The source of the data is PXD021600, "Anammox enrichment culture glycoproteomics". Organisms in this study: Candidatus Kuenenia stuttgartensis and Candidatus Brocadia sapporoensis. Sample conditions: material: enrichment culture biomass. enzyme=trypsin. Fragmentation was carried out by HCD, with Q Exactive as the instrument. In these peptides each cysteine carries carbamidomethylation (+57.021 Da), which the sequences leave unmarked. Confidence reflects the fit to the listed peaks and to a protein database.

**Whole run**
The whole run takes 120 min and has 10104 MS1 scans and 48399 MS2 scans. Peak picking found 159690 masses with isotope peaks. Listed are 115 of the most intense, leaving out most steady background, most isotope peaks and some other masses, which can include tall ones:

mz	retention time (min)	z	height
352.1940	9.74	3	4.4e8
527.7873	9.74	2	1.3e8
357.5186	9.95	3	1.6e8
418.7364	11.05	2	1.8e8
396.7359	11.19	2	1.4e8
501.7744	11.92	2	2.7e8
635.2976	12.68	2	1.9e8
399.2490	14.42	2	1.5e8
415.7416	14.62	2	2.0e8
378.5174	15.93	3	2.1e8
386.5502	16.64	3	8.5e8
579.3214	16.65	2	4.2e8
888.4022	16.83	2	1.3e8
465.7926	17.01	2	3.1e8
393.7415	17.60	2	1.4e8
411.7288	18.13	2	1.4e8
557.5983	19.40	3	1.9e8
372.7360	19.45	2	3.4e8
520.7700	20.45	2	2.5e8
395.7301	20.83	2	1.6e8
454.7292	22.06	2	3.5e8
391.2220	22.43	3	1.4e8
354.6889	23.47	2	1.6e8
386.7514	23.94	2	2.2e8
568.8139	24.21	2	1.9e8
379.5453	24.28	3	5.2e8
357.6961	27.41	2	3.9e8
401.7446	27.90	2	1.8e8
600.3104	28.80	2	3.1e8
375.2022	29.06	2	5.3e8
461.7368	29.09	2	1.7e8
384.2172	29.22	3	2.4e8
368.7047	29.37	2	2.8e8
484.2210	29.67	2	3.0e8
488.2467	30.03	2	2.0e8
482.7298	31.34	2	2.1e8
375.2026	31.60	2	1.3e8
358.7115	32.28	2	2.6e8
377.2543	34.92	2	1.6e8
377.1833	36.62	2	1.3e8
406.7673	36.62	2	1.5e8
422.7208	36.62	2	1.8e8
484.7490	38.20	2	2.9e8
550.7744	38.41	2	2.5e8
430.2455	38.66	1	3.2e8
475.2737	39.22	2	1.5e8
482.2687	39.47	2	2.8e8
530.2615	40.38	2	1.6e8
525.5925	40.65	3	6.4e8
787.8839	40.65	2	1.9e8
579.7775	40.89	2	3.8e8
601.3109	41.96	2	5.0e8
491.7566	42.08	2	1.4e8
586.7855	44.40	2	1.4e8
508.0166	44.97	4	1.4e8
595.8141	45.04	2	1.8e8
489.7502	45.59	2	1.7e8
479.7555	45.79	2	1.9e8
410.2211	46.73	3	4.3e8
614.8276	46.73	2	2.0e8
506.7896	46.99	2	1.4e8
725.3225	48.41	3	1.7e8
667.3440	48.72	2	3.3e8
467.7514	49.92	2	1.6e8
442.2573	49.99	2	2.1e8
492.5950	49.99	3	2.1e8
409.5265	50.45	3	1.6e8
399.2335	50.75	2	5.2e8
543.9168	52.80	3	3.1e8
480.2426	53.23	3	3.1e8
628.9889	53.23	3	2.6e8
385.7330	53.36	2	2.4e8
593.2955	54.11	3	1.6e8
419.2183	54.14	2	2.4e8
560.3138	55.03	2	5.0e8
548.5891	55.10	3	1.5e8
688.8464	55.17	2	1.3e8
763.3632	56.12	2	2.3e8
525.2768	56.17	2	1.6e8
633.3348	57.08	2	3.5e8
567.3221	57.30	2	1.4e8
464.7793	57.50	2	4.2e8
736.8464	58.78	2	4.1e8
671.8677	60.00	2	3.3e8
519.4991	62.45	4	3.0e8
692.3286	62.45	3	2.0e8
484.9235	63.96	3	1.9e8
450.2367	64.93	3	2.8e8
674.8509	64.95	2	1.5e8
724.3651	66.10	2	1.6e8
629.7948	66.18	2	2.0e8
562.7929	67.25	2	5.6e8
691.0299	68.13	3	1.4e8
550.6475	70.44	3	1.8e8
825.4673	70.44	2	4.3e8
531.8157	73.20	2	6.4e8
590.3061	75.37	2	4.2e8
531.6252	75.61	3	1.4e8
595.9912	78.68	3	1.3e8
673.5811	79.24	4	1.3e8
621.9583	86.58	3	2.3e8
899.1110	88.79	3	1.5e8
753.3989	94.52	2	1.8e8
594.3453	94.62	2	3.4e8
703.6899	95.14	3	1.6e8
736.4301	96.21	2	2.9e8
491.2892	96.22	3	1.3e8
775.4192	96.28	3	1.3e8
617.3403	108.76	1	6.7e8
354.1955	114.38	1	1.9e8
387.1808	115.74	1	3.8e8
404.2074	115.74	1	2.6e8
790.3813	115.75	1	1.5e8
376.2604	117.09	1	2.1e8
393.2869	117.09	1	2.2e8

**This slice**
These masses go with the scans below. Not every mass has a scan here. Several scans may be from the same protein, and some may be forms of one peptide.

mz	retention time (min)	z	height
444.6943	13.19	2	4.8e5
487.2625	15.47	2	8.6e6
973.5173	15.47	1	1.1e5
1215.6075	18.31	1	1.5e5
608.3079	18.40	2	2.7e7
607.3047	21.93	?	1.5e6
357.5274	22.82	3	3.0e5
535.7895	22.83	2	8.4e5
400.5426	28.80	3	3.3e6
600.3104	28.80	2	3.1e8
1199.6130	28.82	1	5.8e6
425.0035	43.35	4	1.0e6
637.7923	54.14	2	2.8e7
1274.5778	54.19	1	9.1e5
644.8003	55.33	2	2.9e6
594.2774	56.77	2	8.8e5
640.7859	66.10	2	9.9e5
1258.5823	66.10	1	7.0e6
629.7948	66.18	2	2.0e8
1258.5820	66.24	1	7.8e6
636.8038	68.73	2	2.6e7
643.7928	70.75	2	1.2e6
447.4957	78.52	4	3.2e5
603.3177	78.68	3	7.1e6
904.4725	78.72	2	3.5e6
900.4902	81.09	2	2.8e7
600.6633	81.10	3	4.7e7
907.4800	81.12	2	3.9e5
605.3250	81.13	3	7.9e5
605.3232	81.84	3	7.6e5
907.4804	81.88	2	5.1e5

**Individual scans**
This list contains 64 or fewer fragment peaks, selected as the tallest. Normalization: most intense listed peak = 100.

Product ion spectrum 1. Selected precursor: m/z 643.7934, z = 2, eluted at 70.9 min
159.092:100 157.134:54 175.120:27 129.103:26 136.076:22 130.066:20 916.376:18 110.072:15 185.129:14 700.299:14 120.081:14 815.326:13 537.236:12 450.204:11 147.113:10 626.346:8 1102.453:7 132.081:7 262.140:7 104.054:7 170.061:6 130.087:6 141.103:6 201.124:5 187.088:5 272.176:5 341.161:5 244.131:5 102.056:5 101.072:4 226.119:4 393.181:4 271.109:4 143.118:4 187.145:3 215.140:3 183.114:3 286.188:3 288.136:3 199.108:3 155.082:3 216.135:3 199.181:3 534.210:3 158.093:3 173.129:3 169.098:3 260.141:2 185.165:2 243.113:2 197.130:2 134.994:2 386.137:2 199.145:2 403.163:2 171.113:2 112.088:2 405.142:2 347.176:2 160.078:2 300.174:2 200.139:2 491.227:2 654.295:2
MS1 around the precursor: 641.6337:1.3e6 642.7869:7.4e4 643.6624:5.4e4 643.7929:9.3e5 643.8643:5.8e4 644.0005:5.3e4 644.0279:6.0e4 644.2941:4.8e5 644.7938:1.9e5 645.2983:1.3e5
Possible peptides:
#1 ALWTDYSGMS(fo)K | strong
From: Hydrazine synthase subunit alpha (kuste2861, Q1Q0T2, Kuenenia stuttgartiensis)
What each peak is: Imm-M (104.054) | y1-H2O+ (129.103) | y1-NH3+ (130.087) | Imm-Y (136.076) | y1+ (147.113) | a2+ (157.134) | Imm-W (159.092) | b2+ (185.129) | y2-H2O+ (244.131) | WT-CO internal (260.141) | y2+ (262.140) | LW-CO internal (272.176) | WT internal (288.136) | LW internal (300.174) | y3+ (393.181) | WTD internal (403.163) | y4+ (450.204) | y5+ (537.236) | y6+ (700.299) | y7+ (815.326) | y8+ (916.376) | y9+ (1102.453)

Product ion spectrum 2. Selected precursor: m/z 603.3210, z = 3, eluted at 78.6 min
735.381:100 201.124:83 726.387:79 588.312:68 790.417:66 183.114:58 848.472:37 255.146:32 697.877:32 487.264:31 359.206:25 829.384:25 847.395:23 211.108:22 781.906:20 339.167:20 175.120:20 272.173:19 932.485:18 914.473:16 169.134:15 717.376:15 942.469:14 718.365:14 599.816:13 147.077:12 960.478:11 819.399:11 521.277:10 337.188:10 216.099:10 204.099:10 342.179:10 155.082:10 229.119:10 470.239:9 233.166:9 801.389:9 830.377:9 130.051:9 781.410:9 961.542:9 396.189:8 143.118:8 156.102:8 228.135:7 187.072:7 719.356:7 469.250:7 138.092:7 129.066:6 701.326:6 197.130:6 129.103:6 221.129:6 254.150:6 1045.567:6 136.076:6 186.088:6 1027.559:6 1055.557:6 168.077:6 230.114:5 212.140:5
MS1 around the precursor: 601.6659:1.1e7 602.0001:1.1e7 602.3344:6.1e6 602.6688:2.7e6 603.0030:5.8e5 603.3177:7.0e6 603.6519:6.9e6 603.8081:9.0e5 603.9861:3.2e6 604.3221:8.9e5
Possible peptides: unassigned

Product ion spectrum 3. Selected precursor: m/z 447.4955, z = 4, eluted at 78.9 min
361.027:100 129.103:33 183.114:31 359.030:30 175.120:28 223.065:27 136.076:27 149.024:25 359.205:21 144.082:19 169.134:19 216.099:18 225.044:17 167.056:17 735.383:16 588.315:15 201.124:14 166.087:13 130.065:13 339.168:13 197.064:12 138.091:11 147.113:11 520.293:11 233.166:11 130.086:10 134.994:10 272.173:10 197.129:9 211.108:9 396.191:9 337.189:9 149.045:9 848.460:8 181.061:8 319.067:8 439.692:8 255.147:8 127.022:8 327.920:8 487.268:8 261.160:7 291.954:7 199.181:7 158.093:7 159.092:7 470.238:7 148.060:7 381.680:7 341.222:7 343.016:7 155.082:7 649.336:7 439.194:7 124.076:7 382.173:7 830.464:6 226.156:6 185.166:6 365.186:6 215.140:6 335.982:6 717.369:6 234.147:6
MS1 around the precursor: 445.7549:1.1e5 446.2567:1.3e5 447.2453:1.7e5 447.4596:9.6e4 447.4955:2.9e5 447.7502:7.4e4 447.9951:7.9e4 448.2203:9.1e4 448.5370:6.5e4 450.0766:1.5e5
Possible peptides:
#1 EVQGPVSQILFTQSPR as its M+1 isotope | strong
From: Hydrazine synthase subunit alpha (kuste2861, Q1Q0T2, Kuenenia stuttgartiensis)
What each peak is: y1-NH3+ (158.093) | y1+ (175.120) | a2+ (201.124) | b2-H2O+ (211.108) | y2-NH3+ (255.147) | y2+ (272.173) | b3-H2O+ (339.168) | y3+ (359.205) | b4-H2O+ (396.191) | y4-NH3+ (470.238) | y4+ (487.268) | y5+ (588.315) | y6-H2O+ (717.369) | y6+ (735.383) | y7-H2O+ (830.464) | y7+ (848.460)

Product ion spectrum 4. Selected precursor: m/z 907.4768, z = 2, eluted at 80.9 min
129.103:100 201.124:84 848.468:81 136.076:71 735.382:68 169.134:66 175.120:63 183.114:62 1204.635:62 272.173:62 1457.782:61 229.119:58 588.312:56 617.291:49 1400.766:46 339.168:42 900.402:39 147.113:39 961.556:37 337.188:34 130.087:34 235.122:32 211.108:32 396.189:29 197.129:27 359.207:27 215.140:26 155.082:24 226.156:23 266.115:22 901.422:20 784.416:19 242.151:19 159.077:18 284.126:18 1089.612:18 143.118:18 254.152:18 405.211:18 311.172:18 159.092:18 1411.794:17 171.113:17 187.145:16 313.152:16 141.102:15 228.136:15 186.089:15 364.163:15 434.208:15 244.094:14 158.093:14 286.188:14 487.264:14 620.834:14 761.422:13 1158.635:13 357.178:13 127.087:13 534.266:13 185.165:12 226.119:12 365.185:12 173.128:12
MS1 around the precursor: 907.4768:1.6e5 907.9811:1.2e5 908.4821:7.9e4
Possible peptides:
#1 EVQGPVS(fo)QILFTQSPR | strong
From: Hydrazine synthase subunit alpha (kuste2861, Q1Q0T2, Kuenenia stuttgartiensis)
What each peak is: GP-CO internal (127.087) | GP internal (155.082) | y1-NH3+ (158.093) | PV-CO internal (169.134) | y1+ (175.120) | QG internal (186.089) | PV internal (197.129) | a2+ (201.124) | b2-H2O+ (211.108) | VQ internal (228.136) | b2+ (229.119) | QI internal (242.151) | S(fo)Q internal (244.094) | GPV internal (254.152) | y2+ (272.173) | QSP internal (313.152) | b3-H2O+ (339.168) | b3+ (357.178) | y3+ (359.207) | b4-H2O+ (396.189) | y4+ (487.264) | y5+ (588.312) | y6+ (735.382) | y14-H2O++ (784.416) | y7+ (848.468) | y8+ (961.556) | y9+ (1089.612) | y10+ (1204.635) | y12+ (1400.766) | y13+ (1457.782)

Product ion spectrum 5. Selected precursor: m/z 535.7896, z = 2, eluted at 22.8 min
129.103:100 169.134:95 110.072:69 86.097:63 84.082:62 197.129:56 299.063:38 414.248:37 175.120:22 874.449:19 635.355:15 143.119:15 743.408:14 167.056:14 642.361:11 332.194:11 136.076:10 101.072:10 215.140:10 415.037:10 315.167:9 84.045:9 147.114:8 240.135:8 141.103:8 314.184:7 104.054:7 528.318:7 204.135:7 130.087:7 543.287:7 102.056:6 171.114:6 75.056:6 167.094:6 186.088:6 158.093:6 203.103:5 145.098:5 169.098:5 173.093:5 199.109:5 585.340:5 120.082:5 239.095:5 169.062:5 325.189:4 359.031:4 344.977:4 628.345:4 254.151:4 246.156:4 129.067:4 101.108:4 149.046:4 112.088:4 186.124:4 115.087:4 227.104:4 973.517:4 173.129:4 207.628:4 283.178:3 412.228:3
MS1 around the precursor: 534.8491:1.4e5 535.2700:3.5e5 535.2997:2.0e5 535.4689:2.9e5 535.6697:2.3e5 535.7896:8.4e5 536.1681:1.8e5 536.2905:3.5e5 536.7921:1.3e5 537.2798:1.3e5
Possible peptides:
#1 PVMTGGPVQGK | very strong
From: Hydrazine synthase subunit alpha (kuste2861, Q1Q0T2, Kuenenia stuttgartiensis)
What each peak is: Imm-Q-NH3 (84.045) | Imm-K-NH3 (84.082) | Imm-Q (101.072) | Imm-K (101.108) | Imm-M (104.054) | y1-H2O+ (129.103) | y1-NH3+ (130.087) | y1+ (147.114) | a2+ (169.134) | y2-H2O+ (186.124) | b2+ (197.129) | y2+ (204.135) | GPV internal (254.151) | y3-H2O+ (314.184) | y3-NH3+ (315.167) | PVQ internal (325.189) | y3+ (332.194) | y5+ (528.318) | y6+ (585.340) | y7+ (642.361) | y8+ (743.408) | y9+ (874.449) | y10+ (973.517)

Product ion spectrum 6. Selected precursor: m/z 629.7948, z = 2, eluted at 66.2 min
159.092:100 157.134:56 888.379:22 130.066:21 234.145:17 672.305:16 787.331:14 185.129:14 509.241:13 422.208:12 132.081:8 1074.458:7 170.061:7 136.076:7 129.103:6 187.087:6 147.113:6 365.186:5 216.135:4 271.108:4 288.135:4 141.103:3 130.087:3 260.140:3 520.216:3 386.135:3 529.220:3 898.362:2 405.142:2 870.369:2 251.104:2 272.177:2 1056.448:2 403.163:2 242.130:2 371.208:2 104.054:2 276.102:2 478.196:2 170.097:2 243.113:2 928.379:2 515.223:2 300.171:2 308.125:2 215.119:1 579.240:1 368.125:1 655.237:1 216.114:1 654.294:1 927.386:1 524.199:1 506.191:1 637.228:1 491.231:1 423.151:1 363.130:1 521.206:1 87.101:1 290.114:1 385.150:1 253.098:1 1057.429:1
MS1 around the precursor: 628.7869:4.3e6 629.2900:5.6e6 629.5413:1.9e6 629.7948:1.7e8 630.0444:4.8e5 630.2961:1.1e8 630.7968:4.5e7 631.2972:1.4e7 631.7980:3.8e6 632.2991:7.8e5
Against scan 1, the neutral mass is about 28.00 Da lighter. Recurring here: that scan's b2+ and y1+. Shifted by that mass: that scan's y2+ to 234.145, y3+ to 365.186, y4+ to 422.208, y5+ to 509.241, y6+ to 672.305.
Possible peptides:
#1 ALWTDYSGMSK | very strong
From: Hydrazine synthase subunit alpha (kuste2861, Q1Q0T2, Kuenenia stuttgartiensis)
What each peak is: Imm-M (104.054) | y1-H2O+ (129.103) | y1-NH3+ (130.087) | Imm-Y (136.076) | y1+ (147.113) | a2+ (157.134) | Imm-W (159.092) | b2+ (185.129) | y2-H2O+ (216.135) | y2+ (234.145) | YS internal (251.104) | WT-CO internal (260.140) | LW-CO internal (272.177) | SGM internal (276.102) | WT internal (288.135) | YSG-H2O internal (290.114) | LW internal (300.171) | YSG internal (308.125) | y3+ (365.186) | b3+ (371.208) | WTD-H2O internal (385.150) | WTD internal (403.163) | y4+ (422.208) | DYSG internal (423.151) | y5-H2O+ (491.231) | y5+ (509.241) | y9-NH3++ (529.220) | y6-H2O+ (654.294) | y6+ (672.305) | y7+ (787.331) | y8-H2O+ (870.369) | y8+ (888.379) | y9-H2O+ (1056.448) | y9-NH3+ (1057.429) | y9+ (1074.458)

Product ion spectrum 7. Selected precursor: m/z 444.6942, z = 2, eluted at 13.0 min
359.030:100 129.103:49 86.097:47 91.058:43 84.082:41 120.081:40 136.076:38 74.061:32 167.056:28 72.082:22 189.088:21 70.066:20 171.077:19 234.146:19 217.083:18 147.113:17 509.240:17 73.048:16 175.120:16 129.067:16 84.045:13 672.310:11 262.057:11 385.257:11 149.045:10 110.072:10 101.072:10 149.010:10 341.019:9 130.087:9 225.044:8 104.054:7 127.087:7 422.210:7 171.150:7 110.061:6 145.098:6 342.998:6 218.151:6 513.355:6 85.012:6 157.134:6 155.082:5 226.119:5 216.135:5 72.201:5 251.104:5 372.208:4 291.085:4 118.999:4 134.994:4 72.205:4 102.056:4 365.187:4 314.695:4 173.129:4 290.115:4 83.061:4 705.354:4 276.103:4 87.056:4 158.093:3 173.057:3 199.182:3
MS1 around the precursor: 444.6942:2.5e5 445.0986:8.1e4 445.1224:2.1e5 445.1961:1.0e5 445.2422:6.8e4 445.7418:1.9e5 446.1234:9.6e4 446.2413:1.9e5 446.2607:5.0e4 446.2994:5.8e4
Compared with scan 6, the neutral mass is about 370.20 Da lighter. The peaks in common include that scan's y1+, y2+, y3+, y4+, y5+ and y6+.
Possible peptides:
#1 TDYSGMSK | very strong
From: Hydrazine synthase subunit alpha (kuste2861, Q1Q0T2, Kuenenia stuttgartiensis)
What each peak is: a1+ (74.061) | Imm-K-NH3 (84.082) | Imm-M (104.054) | y1-H2O+ (129.103) | y1-NH3+ (130.087) | Imm-Y (136.076) | y1+ (147.113) | a2+ (189.088) | y2-H2O+ (216.135) | b2+ (217.083) | y2+ (234.146) | SGM internal (276.103) | y3+ (365.187) | y4+ (422.210) | y5+ (509.240) | y6+ (672.310)

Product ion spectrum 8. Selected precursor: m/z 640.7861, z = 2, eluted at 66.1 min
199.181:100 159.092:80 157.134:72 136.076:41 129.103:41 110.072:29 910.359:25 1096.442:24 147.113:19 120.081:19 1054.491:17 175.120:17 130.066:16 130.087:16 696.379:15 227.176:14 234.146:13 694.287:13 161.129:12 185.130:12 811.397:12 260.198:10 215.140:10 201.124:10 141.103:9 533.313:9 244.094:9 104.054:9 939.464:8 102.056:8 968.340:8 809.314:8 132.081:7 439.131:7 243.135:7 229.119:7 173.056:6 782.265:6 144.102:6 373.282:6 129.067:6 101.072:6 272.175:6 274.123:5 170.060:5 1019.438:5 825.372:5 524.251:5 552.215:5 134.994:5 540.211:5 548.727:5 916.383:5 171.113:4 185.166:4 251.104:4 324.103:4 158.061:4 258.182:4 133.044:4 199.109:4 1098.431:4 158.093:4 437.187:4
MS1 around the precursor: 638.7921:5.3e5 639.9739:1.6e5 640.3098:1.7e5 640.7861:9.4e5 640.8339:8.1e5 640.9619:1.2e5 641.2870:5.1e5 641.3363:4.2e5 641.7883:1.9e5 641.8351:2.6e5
Against scan 6, the neutral mass is about 21.98 Da heavier. Shared peaks include scan 6's b2+, y1+ and y2+. Moved by the same mass: scan 6's y7+ to 809.314, y8+ to 910.359, y9+ to 1096.442.
Possible peptides:
#1 ALWTDYSGMSK with a sodium ion in place of a proton (+21.982 Da); the site is not settled | strong
From: Hydrazine synthase subunit alpha (kuste2861, Q1Q0T2, Kuenenia stuttgartiensis)
What each peak is: Imm-M (104.054) | y1-H2O+ (129.103) | y1-NH3+ (130.087) | Imm-Y (136.076) | y1+ (147.113) | a2+ (157.134) | Imm-W (159.092) | b2+ (185.130) | y2+ (234.146) | y9-NH3++ (540.211) | y9++ (548.727) | y7+ (809.314) | y8+ (910.359) | b8+ (916.383) | y9+ (1096.442)

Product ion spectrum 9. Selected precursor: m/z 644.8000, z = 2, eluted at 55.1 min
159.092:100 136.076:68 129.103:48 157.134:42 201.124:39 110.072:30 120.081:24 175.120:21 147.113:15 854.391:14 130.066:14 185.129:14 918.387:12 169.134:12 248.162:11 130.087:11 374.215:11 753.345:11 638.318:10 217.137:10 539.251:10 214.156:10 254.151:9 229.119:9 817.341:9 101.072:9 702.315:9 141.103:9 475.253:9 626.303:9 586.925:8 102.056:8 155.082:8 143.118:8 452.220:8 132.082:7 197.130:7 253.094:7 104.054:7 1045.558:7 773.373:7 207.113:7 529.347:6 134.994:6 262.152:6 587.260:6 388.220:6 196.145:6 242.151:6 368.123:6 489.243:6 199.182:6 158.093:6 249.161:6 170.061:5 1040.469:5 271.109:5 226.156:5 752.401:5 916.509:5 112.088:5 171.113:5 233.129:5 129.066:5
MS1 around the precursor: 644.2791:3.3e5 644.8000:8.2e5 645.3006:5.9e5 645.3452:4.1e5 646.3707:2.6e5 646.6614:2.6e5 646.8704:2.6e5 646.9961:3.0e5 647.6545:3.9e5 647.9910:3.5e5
Possible peptides: not identified

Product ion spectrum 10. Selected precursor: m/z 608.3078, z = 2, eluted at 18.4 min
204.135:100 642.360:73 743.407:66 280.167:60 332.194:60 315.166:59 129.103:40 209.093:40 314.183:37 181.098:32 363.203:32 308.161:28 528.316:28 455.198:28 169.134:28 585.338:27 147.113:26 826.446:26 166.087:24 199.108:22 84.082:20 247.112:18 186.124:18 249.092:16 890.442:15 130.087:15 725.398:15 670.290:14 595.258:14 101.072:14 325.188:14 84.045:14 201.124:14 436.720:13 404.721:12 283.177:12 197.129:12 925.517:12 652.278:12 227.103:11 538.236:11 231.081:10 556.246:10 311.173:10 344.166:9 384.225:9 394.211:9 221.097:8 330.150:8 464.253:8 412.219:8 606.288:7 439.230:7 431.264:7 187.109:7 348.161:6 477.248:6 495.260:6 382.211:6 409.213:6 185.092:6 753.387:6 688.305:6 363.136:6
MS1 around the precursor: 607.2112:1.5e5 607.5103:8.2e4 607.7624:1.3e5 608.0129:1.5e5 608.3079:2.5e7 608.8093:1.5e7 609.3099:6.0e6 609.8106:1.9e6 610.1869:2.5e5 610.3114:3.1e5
Compared with scan 5, the neutral mass is about 145.04 Da heavier. The peaks in common include that scan's y1+, y2+, y3+, y5+, y6+, y7+ and y8+.
Possible peptides:
#1 EPVM(ox)TGGPVQGK | very strong
From: Hydrazine synthase subunit alpha (kuste2861, Q1Q0T2, Kuenenia stuttgartiensis)
What each peak is: Imm-E-H2O (84.045) | Imm-K-NH3 (84.082) | Imm-Q (101.072) | y1-H2O+ (129.103) | y1-NH3+ (130.087) | y1+ (147.113) | PV-CO internal (169.134) | y2-H2O+ (186.124) | y2-NH3+ (187.109) | PV internal (197.129) | a2+ (199.108) | y2+ (204.135) | b2-H2O+ (209.093) | M(ox)T-CO internal (221.097) | b2+ (227.103) | M(ox)T-H2O internal (231.081) | VM(ox) internal (247.112) | M(ox)T internal (249.092) | b3-H2O+ (308.161) | GGPV internal (311.173) | y3-H2O+ (314.183) | y3-NH3+ (315.166) | PVQ internal (325.188) | VM(ox)T-H2O internal (330.150) | y3+ (332.194) | PVM(ox) internal (344.166) | VM(ox)T internal (348.161) | M(ox)TGG internal (363.136) | y8-H2O++ (363.203) | GPVQ internal (382.211) | b4-CH4SO+ (409.213) | y4+ (431.264) | y9-H2O++ (436.720) | b4-H2O+ (455.198) | y10++ (495.260) | y5+ (528.316) | b5-H2O+ (556.246) | y6+ (585.338) | y7+ (642.360) | b7-H2O+ (670.290) | b7+ (688.305) | y8-H2O+ (725.398) | y8+ (743.407) | y9-CH4SO+ (826.446) | y9+ (890.442) | y10-CH4SO+ (925.517)

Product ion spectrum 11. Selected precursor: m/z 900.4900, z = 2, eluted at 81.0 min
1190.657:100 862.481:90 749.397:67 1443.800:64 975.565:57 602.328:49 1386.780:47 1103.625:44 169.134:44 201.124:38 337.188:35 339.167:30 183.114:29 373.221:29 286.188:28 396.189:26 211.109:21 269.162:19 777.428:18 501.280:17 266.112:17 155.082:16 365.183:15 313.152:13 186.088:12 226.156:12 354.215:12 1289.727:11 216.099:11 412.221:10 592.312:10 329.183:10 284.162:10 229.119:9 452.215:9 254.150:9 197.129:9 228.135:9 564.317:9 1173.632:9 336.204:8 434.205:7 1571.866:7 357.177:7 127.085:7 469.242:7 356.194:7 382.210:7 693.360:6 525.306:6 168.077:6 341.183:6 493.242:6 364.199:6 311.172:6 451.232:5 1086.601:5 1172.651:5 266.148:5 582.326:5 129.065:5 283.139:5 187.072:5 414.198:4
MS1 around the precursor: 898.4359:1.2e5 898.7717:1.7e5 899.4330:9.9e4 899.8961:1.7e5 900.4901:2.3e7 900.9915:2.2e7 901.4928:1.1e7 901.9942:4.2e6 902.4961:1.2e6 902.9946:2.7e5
Compared with scan 4, this peptide measures about 13.97 Da lighter. The peaks in common include that scan's b2+ and b3+. Shifted by that mass: scan 4's y10+ to 1190.657, y12+ to 1386.780, y13+ to 1443.800.
Possible peptides:
#1 EVQGPVSQILFTQSPR(me) | strong
From: Hydrazine synthase subunit alpha (kuste2861, Q1Q0T2, Kuenenia stuttgartiensis)
What each peak is: GP internal (155.082) | PV-CO internal (169.134) | QG internal (186.088) | PV internal (197.129) | a2+ (201.124) | b2-H2O+ (211.109) | SQ internal (216.099) | VQ internal (228.135) | b2+ (229.119) | GPV internal (254.150) | y2-NH3+ (269.162) | QGP internal (283.139) | PVS internal (284.162) | y2+ (286.188) | QSP internal (313.152) | a3+ (329.183) | b3-H2O+ (339.167) | GPVS internal (341.183) | y3-NH3+ (356.194) | b3+ (357.177) | y3+ (373.221) | VQGP internal (382.210) | b4-H2O+ (396.189) | PVSQ internal (412.221) | b4+ (414.198) | b5-H2O+ (493.242) | y4+ (501.280) | PVSQI internal (525.306) | b6-H2O+ (592.312) | y5+ (602.328) | y6+ (749.397) | y14-H2O++ (777.428) | y7+ (862.481) | y8+ (975.565) | y9-NH3+ (1086.601) | y9+ (1103.625) | y10-H2O+ (1172.651) | y10-NH3+ (1173.632) | y10+ (1190.657) | y11+ (1289.727) | y12+ (1386.780) | y13+ (1443.800) | y14+ (1571.866)

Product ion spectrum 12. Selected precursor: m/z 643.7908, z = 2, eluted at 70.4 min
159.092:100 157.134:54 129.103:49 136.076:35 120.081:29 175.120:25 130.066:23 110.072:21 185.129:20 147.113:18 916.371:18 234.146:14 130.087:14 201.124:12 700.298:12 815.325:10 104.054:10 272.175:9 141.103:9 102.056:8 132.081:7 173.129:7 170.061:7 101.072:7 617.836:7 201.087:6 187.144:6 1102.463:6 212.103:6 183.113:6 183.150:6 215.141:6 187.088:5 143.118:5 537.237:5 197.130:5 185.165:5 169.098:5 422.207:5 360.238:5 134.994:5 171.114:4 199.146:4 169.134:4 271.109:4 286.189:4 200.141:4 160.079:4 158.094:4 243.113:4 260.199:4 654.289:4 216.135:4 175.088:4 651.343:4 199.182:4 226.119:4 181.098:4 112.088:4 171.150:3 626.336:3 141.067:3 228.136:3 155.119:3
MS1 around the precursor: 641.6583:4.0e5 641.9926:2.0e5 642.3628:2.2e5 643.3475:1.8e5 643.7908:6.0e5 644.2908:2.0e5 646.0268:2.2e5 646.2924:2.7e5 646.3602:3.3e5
The same precursor as scan 1 and at about the same time. A modification may sit on another residue here, which would move the fragments between the two sites. Recurring here: that scan's b2+, y1+, y5+, y6+, y7+, y8+ and y9+.
Possible peptides:
#1 ALWTDYS(fo)GMSK | strong
From: Hydrazine synthase subunit alpha (kuste2861, Q1Q0T2, Kuenenia stuttgartiensis)
What each peak is: Imm-M (104.054) | y1-H2O+ (129.103) | y1-NH3+ (130.087) | Imm-Y (136.076) | y1+ (147.113) | a2+ (157.134) | Imm-W (159.092) | b2+ (185.129) | y2-H2O+ (216.135) | y2+ (234.146) | y4+ (422.207) | y5+ (537.237) | y6+ (700.298) | y7+ (815.325) | y8+ (916.371) | y9+ (1102.463)

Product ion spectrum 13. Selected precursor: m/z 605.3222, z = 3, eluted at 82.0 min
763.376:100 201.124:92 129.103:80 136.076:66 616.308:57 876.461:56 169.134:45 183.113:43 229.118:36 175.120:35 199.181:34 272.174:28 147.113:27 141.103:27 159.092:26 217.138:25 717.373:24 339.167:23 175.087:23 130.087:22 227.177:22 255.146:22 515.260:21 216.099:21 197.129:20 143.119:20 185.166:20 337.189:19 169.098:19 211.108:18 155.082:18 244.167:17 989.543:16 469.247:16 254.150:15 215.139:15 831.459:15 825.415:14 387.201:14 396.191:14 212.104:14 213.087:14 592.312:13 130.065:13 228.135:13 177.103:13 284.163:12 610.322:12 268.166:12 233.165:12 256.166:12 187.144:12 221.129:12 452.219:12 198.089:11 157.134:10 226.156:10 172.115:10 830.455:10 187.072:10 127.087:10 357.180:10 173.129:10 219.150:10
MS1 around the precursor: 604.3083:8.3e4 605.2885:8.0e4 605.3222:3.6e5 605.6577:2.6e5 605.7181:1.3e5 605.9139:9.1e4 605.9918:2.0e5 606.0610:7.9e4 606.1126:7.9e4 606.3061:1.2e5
The same neutral mass as scan 4, at another charge. A modification may sit on another residue here, which would move the fragments between the two sites. Shared peaks include scan 4's b2+, b3+, y1+ and y2+.
Possible peptides:
#1 EVQGPVSQILFTQS(fo)PR | strong
From: Hydrazine synthase subunit alpha (kuste2861, Q1Q0T2, Kuenenia stuttgartiensis)
What each peak is: y1+ (175.120) | a2+ (201.124) | b2-H2O+ (211.108) | b2+ (229.118) | GPV internal (254.150) | y2-NH3+ (255.146) | y2+ (272.174) | PVS internal (284.163) | b3-H2O+ (339.167) | b3+ (357.180) | y3+ (387.201) | b4-H2O+ (396.191) | y4+ (515.260) | b6-H2O+ (592.312) | b6+ (610.322) | y5+ (616.308) | y6+ (763.376) | b8+ (825.415) | y7+ (876.461) | y8+ (989.543)

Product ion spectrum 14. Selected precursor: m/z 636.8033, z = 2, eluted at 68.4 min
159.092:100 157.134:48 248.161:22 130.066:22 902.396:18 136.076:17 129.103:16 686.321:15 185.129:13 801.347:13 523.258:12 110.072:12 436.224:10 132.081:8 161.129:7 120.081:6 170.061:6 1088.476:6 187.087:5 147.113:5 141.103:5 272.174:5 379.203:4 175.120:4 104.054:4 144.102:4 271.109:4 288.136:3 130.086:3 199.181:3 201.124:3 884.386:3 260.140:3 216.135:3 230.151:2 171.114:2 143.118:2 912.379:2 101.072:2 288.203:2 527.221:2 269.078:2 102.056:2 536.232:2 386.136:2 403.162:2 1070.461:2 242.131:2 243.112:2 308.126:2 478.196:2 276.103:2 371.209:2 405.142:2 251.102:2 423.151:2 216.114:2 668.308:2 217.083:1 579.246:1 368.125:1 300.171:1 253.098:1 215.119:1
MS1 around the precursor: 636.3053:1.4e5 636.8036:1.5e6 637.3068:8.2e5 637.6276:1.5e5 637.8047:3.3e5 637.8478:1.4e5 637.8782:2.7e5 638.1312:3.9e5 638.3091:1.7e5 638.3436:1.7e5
Possible peptides: no confident match

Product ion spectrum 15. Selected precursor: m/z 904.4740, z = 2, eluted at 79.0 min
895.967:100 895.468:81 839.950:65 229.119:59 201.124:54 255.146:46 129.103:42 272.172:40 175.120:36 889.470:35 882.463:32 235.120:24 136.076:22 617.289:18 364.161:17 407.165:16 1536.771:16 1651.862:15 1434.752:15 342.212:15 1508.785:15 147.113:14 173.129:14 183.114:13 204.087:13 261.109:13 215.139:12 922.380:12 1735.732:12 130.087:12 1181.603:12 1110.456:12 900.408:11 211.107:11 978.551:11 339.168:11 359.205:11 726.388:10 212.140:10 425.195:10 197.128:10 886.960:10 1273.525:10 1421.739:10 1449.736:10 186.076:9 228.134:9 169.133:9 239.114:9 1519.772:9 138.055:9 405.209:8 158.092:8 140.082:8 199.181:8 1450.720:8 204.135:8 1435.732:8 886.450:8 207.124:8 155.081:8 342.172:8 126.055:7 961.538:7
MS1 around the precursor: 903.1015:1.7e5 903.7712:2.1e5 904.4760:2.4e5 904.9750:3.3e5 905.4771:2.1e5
Possible peptides: none found

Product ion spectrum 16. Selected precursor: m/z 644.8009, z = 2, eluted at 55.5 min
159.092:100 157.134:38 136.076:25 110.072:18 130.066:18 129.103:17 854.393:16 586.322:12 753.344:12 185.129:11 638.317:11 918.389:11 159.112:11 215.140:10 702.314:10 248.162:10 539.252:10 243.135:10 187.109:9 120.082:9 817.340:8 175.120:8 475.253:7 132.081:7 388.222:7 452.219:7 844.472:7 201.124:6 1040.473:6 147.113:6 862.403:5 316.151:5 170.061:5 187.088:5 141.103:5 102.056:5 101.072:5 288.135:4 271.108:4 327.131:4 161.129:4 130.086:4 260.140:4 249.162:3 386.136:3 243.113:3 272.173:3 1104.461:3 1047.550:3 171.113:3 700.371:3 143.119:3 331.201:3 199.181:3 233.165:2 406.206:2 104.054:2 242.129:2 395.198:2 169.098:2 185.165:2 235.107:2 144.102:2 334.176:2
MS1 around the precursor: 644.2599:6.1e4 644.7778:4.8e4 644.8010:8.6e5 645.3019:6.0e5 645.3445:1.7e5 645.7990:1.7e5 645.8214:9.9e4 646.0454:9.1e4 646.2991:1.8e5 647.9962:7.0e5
Possible peptides: no reliable match

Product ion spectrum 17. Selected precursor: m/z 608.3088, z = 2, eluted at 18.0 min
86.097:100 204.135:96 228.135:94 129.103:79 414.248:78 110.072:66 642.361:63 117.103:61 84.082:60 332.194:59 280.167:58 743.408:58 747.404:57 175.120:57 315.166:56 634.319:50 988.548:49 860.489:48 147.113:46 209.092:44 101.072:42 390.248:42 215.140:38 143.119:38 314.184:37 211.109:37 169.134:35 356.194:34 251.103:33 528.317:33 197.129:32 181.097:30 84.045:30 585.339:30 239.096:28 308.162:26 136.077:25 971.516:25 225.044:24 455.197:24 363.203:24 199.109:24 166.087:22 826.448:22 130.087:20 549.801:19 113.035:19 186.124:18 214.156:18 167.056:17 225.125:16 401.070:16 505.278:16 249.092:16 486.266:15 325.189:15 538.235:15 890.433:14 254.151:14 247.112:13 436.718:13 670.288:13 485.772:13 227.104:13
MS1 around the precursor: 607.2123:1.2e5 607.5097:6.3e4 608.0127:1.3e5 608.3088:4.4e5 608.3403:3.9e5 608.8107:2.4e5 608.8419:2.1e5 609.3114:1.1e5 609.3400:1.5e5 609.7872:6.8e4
The same precursor as scan 10 and at about the same time. Recurring here: scan 10's b2+, y1+, y2+, y3+, y5+, y6+, y7+ and y8+.
Possible peptides:
#1 EPVM(ox)TGGPVQGK | very strong
From: Hydrazine synthase subunit alpha (kuste2861, Q1Q0T2, Kuenenia stuttgartiensis)
What each peak is: Imm-E-H2O (84.045) | Imm-K-NH3 (84.082) | Imm-Q (101.072) | y1-H2O+ (129.103) | y1-NH3+ (130.087) | y1+ (147.113) | y2-H2O+ (186.124) | a2+ (199.109) | y2+ (204.135) | b2-H2O+ (209.092) | b2+ (227.104) | GPV internal (254.151) | b3-H2O+ (308.162) | y3-H2O+ (314.184) | y3-NH3+ (315.166) | PVQ internal (325.189) | y3+ (332.194) | y8-H2O++ (363.203) | y9-H2O++ (436.718) | b4-H2O+ (455.197) | y5+ (528.317) | y6+ (585.339) | y7+ (642.361) | b7-H2O+ (670.288) | y8+ (743.408) | y9-CH4SO+ (826.448)

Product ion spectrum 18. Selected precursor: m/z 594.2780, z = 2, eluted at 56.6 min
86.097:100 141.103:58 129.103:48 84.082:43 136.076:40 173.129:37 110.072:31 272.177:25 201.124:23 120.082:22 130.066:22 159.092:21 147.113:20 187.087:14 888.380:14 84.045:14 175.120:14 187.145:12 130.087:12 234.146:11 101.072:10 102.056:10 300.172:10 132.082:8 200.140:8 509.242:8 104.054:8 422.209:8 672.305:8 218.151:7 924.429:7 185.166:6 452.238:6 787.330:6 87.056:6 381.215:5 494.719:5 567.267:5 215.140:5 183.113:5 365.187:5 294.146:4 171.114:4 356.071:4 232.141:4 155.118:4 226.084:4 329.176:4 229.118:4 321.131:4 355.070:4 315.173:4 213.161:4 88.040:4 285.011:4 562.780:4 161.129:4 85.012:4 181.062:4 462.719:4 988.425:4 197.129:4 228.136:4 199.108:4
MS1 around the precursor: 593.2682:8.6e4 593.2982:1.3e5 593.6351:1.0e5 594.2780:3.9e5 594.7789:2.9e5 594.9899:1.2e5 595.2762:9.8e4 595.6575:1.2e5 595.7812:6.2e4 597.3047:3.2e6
Relative to scan 6, this peptide measures about 71.03 Da lighter. The peaks in common include scan 6's y1+, y2+, y3+, y4+, y5+, y6+, y7+ and y8+. Moved by the same mass: scan 6's b3+ to 300.172 (b2+ here).
Possible peptides:
#1 LWTDYSGMSK | very strong
From: Hydrazine synthase subunit alpha (kuste2861, Q1Q0T2, Kuenenia stuttgartiensis)
What each peak is: Imm-K-NH3 (84.082) | Imm-L/I (86.097) | Imm-D (88.040) | Imm-M (104.054) | y1-H2O+ (129.103) | y1-NH3+ (130.087) | Imm-Y (136.076) | y1+ (147.113) | Imm-W (159.092) | y2+ (234.146) | a2+ (272.177) | b2+ (300.172) | y3+ (365.187) | y4+ (422.209) | y5+ (509.242) | y6+ (672.305) | y7+ (787.330) | y8+ (888.380)

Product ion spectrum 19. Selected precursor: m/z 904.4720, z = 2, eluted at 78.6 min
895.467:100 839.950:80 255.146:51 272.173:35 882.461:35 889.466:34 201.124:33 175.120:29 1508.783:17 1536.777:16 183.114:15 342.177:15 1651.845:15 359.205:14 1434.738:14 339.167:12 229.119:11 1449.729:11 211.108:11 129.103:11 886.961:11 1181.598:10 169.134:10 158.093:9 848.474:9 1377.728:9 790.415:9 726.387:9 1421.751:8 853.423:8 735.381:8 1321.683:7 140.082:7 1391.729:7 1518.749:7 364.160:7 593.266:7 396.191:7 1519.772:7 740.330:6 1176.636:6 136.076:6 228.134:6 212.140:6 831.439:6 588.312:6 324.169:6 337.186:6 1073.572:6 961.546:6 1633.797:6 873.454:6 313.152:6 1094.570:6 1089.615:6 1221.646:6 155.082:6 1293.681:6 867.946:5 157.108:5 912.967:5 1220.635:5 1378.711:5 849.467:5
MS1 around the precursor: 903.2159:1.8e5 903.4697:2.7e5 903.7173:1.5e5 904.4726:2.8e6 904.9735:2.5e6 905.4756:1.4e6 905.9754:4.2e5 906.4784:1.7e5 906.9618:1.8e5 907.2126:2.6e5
Possible peptides: unidentified

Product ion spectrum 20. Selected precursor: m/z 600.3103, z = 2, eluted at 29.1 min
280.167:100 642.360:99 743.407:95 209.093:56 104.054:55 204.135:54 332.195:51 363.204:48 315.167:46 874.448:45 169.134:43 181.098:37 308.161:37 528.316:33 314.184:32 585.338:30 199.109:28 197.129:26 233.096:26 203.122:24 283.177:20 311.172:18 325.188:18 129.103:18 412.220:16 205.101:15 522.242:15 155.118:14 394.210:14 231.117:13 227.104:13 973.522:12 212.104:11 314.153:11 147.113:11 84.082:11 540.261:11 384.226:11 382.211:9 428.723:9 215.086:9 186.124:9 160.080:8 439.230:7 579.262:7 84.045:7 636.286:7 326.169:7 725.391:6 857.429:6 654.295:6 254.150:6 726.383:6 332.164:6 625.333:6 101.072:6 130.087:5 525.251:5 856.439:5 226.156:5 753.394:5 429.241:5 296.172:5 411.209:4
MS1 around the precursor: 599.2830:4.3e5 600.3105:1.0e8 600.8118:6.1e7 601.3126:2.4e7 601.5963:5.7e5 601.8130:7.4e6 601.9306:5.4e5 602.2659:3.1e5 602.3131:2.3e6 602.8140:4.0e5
Compared with scan 10, the neutral mass is about 16.00 Da lighter. The peaks in common include that scan's b2+, y1+, y2+, y3+, y5+, y6+, y7+ and y8+. Shifted by that mass: scan 10's y9+ to 874.448.
Possible peptides:
#1 EPVMTGGPVQGK | very strong
From: Hydrazine synthase subunit alpha (kuste2861, Q1Q0T2, Kuenenia stuttgartiensis)
What each peak is: Imm-E-H2O (84.045) | Imm-K-NH3 (84.082) | Imm-Q (101.072) | Imm-M (104.054) | y1-H2O+ (129.103) | y1-NH3+ (130.087) | y1+ (147.113) | PV-CO internal (169.134) | y2-H2O+ (186.124) | PV internal (197.129) | a2+ (199.109) | VM-CO internal (203.122) | y2+ (204.135) | MT-CO internal (205.101) | b2-H2O+ (209.093) | GGP internal (212.104) | MT-H2O internal (215.086) | b2+ (227.104) | VM internal (231.117) | MT internal (233.096) | GPV internal (254.150) | b3-H2O+ (308.161) | GGPV internal (311.172) | VMT-H2O internal (314.153) | y3-H2O+ (314.184) | y3-NH3+ (315.167) | PVQ internal (325.188) | b3+ (326.169) | VMT internal (332.164) | y3+ (332.195) | y8-H2O++ (363.204) | GPVQ internal (382.211) | y9-H2O++ (428.723) | y5+ (528.316) | y6+ (585.338) | y7-NH3+ (625.333) | y7+ (642.360) | b7-H2O+ (654.295) | y8-H2O+ (725.391) | y8-NH3+ (726.383) | y8+ (743.407) | y9-H2O+ (856.439) | y9-NH3+ (857.429) | y9+ (874.448) | y10+ (973.522)

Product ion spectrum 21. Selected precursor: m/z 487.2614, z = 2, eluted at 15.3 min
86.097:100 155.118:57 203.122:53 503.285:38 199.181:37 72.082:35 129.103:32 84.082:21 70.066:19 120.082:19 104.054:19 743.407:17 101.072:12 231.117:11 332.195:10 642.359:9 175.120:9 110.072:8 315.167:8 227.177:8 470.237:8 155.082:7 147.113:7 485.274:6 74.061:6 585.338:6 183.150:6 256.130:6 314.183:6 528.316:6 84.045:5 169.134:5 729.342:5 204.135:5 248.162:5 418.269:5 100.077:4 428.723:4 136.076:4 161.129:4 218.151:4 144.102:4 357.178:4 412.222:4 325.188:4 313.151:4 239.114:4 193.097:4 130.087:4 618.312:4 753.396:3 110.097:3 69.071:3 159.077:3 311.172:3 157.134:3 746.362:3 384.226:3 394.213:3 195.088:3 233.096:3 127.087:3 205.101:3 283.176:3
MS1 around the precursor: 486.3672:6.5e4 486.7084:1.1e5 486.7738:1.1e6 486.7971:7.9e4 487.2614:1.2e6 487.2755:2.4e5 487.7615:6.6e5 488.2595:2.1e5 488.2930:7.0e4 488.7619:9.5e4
Compared with scan 5, the neutral mass is about 97.06 Da lighter. The peaks in common include that scan's y1+, y2+, y3+, y5+, y6+, y7+ and y8+.
Possible peptides:
#1 VMTGGPVQGK | very strong
From: Hydrazine synthase subunit alpha (kuste2861, Q1Q0T2, Kuenenia stuttgartiensis)
What each peak is: Imm-P (70.066) | Imm-V (72.082) | Imm-T (74.061) | Imm-Q-NH3 (84.045) | Imm-K-NH3 (84.082) | Imm-Q (101.072) | Imm-M (104.054) | y1-H2O+ (129.103) | y1-NH3+ (130.087) | y1+ (147.113) | a2+ (203.122) | y2+ (204.135) | b2+ (231.117) | GGPV internal (311.172) | TGGP internal (313.151) | y3-H2O+ (314.183) | y3-NH3+ (315.167) | PVQ internal (325.188) | y3+ (332.195) | y9-H2O++ (428.723) | y5+ (528.316) | y6+ (585.338) | y7+ (642.359) | y8+ (743.407)

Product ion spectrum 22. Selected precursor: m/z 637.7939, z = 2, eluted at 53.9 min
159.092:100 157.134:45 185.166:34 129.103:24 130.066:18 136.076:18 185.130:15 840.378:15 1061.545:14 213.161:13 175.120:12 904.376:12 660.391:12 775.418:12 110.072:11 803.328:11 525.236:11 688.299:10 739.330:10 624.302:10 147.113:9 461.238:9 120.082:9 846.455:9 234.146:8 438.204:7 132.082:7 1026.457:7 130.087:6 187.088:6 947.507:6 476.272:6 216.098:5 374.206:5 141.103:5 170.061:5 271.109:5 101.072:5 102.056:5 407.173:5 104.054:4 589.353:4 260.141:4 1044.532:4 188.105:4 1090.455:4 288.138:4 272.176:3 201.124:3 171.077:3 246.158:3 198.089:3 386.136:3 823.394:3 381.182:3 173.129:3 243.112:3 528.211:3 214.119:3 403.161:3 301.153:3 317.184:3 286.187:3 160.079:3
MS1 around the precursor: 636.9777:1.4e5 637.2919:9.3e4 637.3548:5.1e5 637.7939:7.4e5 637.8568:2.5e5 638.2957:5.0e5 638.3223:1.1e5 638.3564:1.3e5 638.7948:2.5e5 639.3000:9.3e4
Against scan 6, the neutral mass is about 16.00 Da heavier. The peaks in common include that scan's b2+, y1+ and y2+. Moved by the same mass: scan 6's y3+ to 381.182, y4+ to 438.204, y5+ to 525.236, y6+ to 688.299, y7+ to 803.328.
Possible peptides:
#1 ALWTDYSGM(ox)SK | very strong
From: Hydrazine synthase subunit alpha (kuste2861, Q1Q0T2, Kuenenia stuttgartiensis)
What each peak is: Imm-M (104.054) | y1-H2O+ (129.103) | y1-NH3+ (130.087) | Imm-Y (136.076) | y1+ (147.113) | a2+ (157.134) | Imm-W (159.092) | b2+ (185.130) | y2+ (234.146) | WT-CO internal (260.141) | WT internal (288.138) | y3-CH4SO+ (317.184) | y4-CH4SO+ (374.206) | y3+ (381.182) | WTD internal (403.161) | y4+ (438.204) | y5-CH4SO+ (461.238) | y5+ (525.236) | y6-CH4SO+ (624.302) | y6+ (688.299) | y7-CH4SO+ (739.330) | y7+ (803.328) | y8-CH4SO+ (840.378) | y8+ (904.376) | y9-CH4SO+ (1026.457) | y9+ (1090.455)
Further peaks fit a co-eluting peptide: IVNTADAIMVAR (2+), giving y1+ (175.120) | b2+ (213.161) | y2+ (246.158) | y5+ (589.353) | y6+ (660.391) | y7+ (775.418) | y8+ (846.455) | y9+ (947.507) | y10+ (1061.545)

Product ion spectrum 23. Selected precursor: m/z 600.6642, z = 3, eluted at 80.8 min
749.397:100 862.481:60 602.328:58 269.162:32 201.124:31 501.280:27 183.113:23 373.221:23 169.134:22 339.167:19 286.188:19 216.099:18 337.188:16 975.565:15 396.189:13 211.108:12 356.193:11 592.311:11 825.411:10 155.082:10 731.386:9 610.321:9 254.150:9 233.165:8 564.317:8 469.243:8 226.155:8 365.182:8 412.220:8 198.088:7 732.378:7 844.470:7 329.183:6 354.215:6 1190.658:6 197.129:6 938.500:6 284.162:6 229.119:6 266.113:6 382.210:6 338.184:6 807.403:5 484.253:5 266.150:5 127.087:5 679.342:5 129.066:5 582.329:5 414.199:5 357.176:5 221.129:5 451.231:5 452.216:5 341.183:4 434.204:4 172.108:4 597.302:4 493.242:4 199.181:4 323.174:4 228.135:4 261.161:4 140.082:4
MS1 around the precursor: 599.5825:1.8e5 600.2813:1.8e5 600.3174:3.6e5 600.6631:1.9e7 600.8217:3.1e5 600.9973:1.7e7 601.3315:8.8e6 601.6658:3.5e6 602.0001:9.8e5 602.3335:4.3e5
Same neutral mass as scan 11, at another charge and at about the same time. The peaks in common include that scan's y2+, y3+, y4+, y5+, y6+, y7+, y8+ and y10+.
Possible peptides:
#1 EVQGPVSQILFTQSPR(me) | strong
From: Hydrazine synthase subunit alpha (kuste2861, Q1Q0T2, Kuenenia stuttgartiensis)
What each peak is: GP-CO internal (127.087) | GP internal (155.082) | PV-CO internal (169.134) | y1-NH3+ (172.108) | PV internal (197.129) | SQ-H2O internal (198.088) | a2+ (201.124) | b2-H2O+ (211.108) | SQ internal (216.099) | VQ internal (228.135) | b2+ (229.119) | LF-CO internal (233.165) | GPV internal (254.150) | LF internal (261.161) | PVS-H2O internal (266.150) | y2-NH3+ (269.162) | PVS internal (284.162) | y2+ (286.188) | a3+ (329.183) | b3-H2O+ (339.167) | GPVS internal (341.183) | y3-NH3+ (356.193) | b3+ (357.176) | y3+ (373.221) | VQGP internal (382.210) | b4-H2O+ (396.189) | PVSQ internal (412.220) | b4+ (414.199) | y4-NH3+ (484.253) | b5-H2O+ (493.242) | y4+ (501.280) | a6+ (582.329) | b6-H2O+ (592.311) | y5+ (602.328) | b6+ (610.321) | b7-H2O+ (679.342) | y6-H2O+ (731.386) | y6+ (749.397) | b8-H2O+ (807.403) | b8+ (825.411) | y7-H2O+ (844.470) | y7+ (862.481) | b9+ (938.500) | y8+ (975.565) | y10+ (1190.658)

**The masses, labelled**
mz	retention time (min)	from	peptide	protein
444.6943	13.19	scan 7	TDYSGMSK	kuste2861
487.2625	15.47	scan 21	VMTGGPVQGK	kuste2861
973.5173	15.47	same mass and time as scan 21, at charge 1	VMTGGPVQGK	kuste2861
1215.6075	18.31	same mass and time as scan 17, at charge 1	EPVM(ox)TGGPVQGK	kuste2861
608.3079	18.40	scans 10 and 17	EPVM(ox)TGGPVQGK	kuste2861
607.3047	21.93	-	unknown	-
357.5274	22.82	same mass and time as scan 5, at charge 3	PVMTGGPVQGK	kuste2861
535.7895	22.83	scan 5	PVMTGGPVQGK	kuste2861
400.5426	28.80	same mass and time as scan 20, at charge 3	EPVMTGGPVQGK	kuste2861
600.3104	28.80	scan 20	EPVMTGGPVQGK	kuste2861
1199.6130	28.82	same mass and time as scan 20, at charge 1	EPVMTGGPVQGK	kuste2861
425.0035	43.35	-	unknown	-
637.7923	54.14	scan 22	ALWTDYSGM(ox)SK	kuste2861
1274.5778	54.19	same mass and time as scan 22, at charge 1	ALWTDYSGM(ox)SK	kuste2861
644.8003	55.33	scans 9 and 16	unknown	-
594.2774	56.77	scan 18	LWTDYSGMSK	kuste2861
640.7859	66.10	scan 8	ALWTDYSGMSK with a sodium ion in place of a proton (+21.982 Da); the site is not settled	kuste2861
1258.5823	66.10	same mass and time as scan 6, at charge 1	ALWTDYSGMSK	kuste2861
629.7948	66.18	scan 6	ALWTDYSGMSK	kuste2861
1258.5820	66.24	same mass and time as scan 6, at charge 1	ALWTDYSGMSK	kuste2861
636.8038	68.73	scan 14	unknown	-
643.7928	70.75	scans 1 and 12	ALWTDYSGMS(fo)K	kuste2861
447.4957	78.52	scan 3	EVQGPVSQILFTQSPR as its M+1 isotope	kuste2861
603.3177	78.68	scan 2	unknown	-
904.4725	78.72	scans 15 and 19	unknown	-
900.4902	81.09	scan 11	EVQGPVSQILFTQSPR(me)	kuste2861
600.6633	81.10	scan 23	EVQGPVSQILFTQSPR(me)	kuste2861
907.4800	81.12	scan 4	EVQGPVS(fo)QILFTQSPR	kuste2861
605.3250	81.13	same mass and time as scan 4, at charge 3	EVQGPVS(fo)QILFTQSPR	kuste2861
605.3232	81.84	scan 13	EVQGPVSQILFTQS(fo)PR	kuste2861
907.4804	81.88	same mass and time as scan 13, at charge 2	EVQGPVSQILFTQS(fo)PR	kuste2861

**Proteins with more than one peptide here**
- Scans 1, 3, 4, 5, 6, 7, 8, 10, 11, 12, 13, 17, 18, 20, 21, 22 and 23: 7 peptides of Hydrazine synthase subunit alpha (kuste2861, Q1Q0T2, Kuenenia stuttgartiensis). These scans cover residues 28-66 of its 809 residues.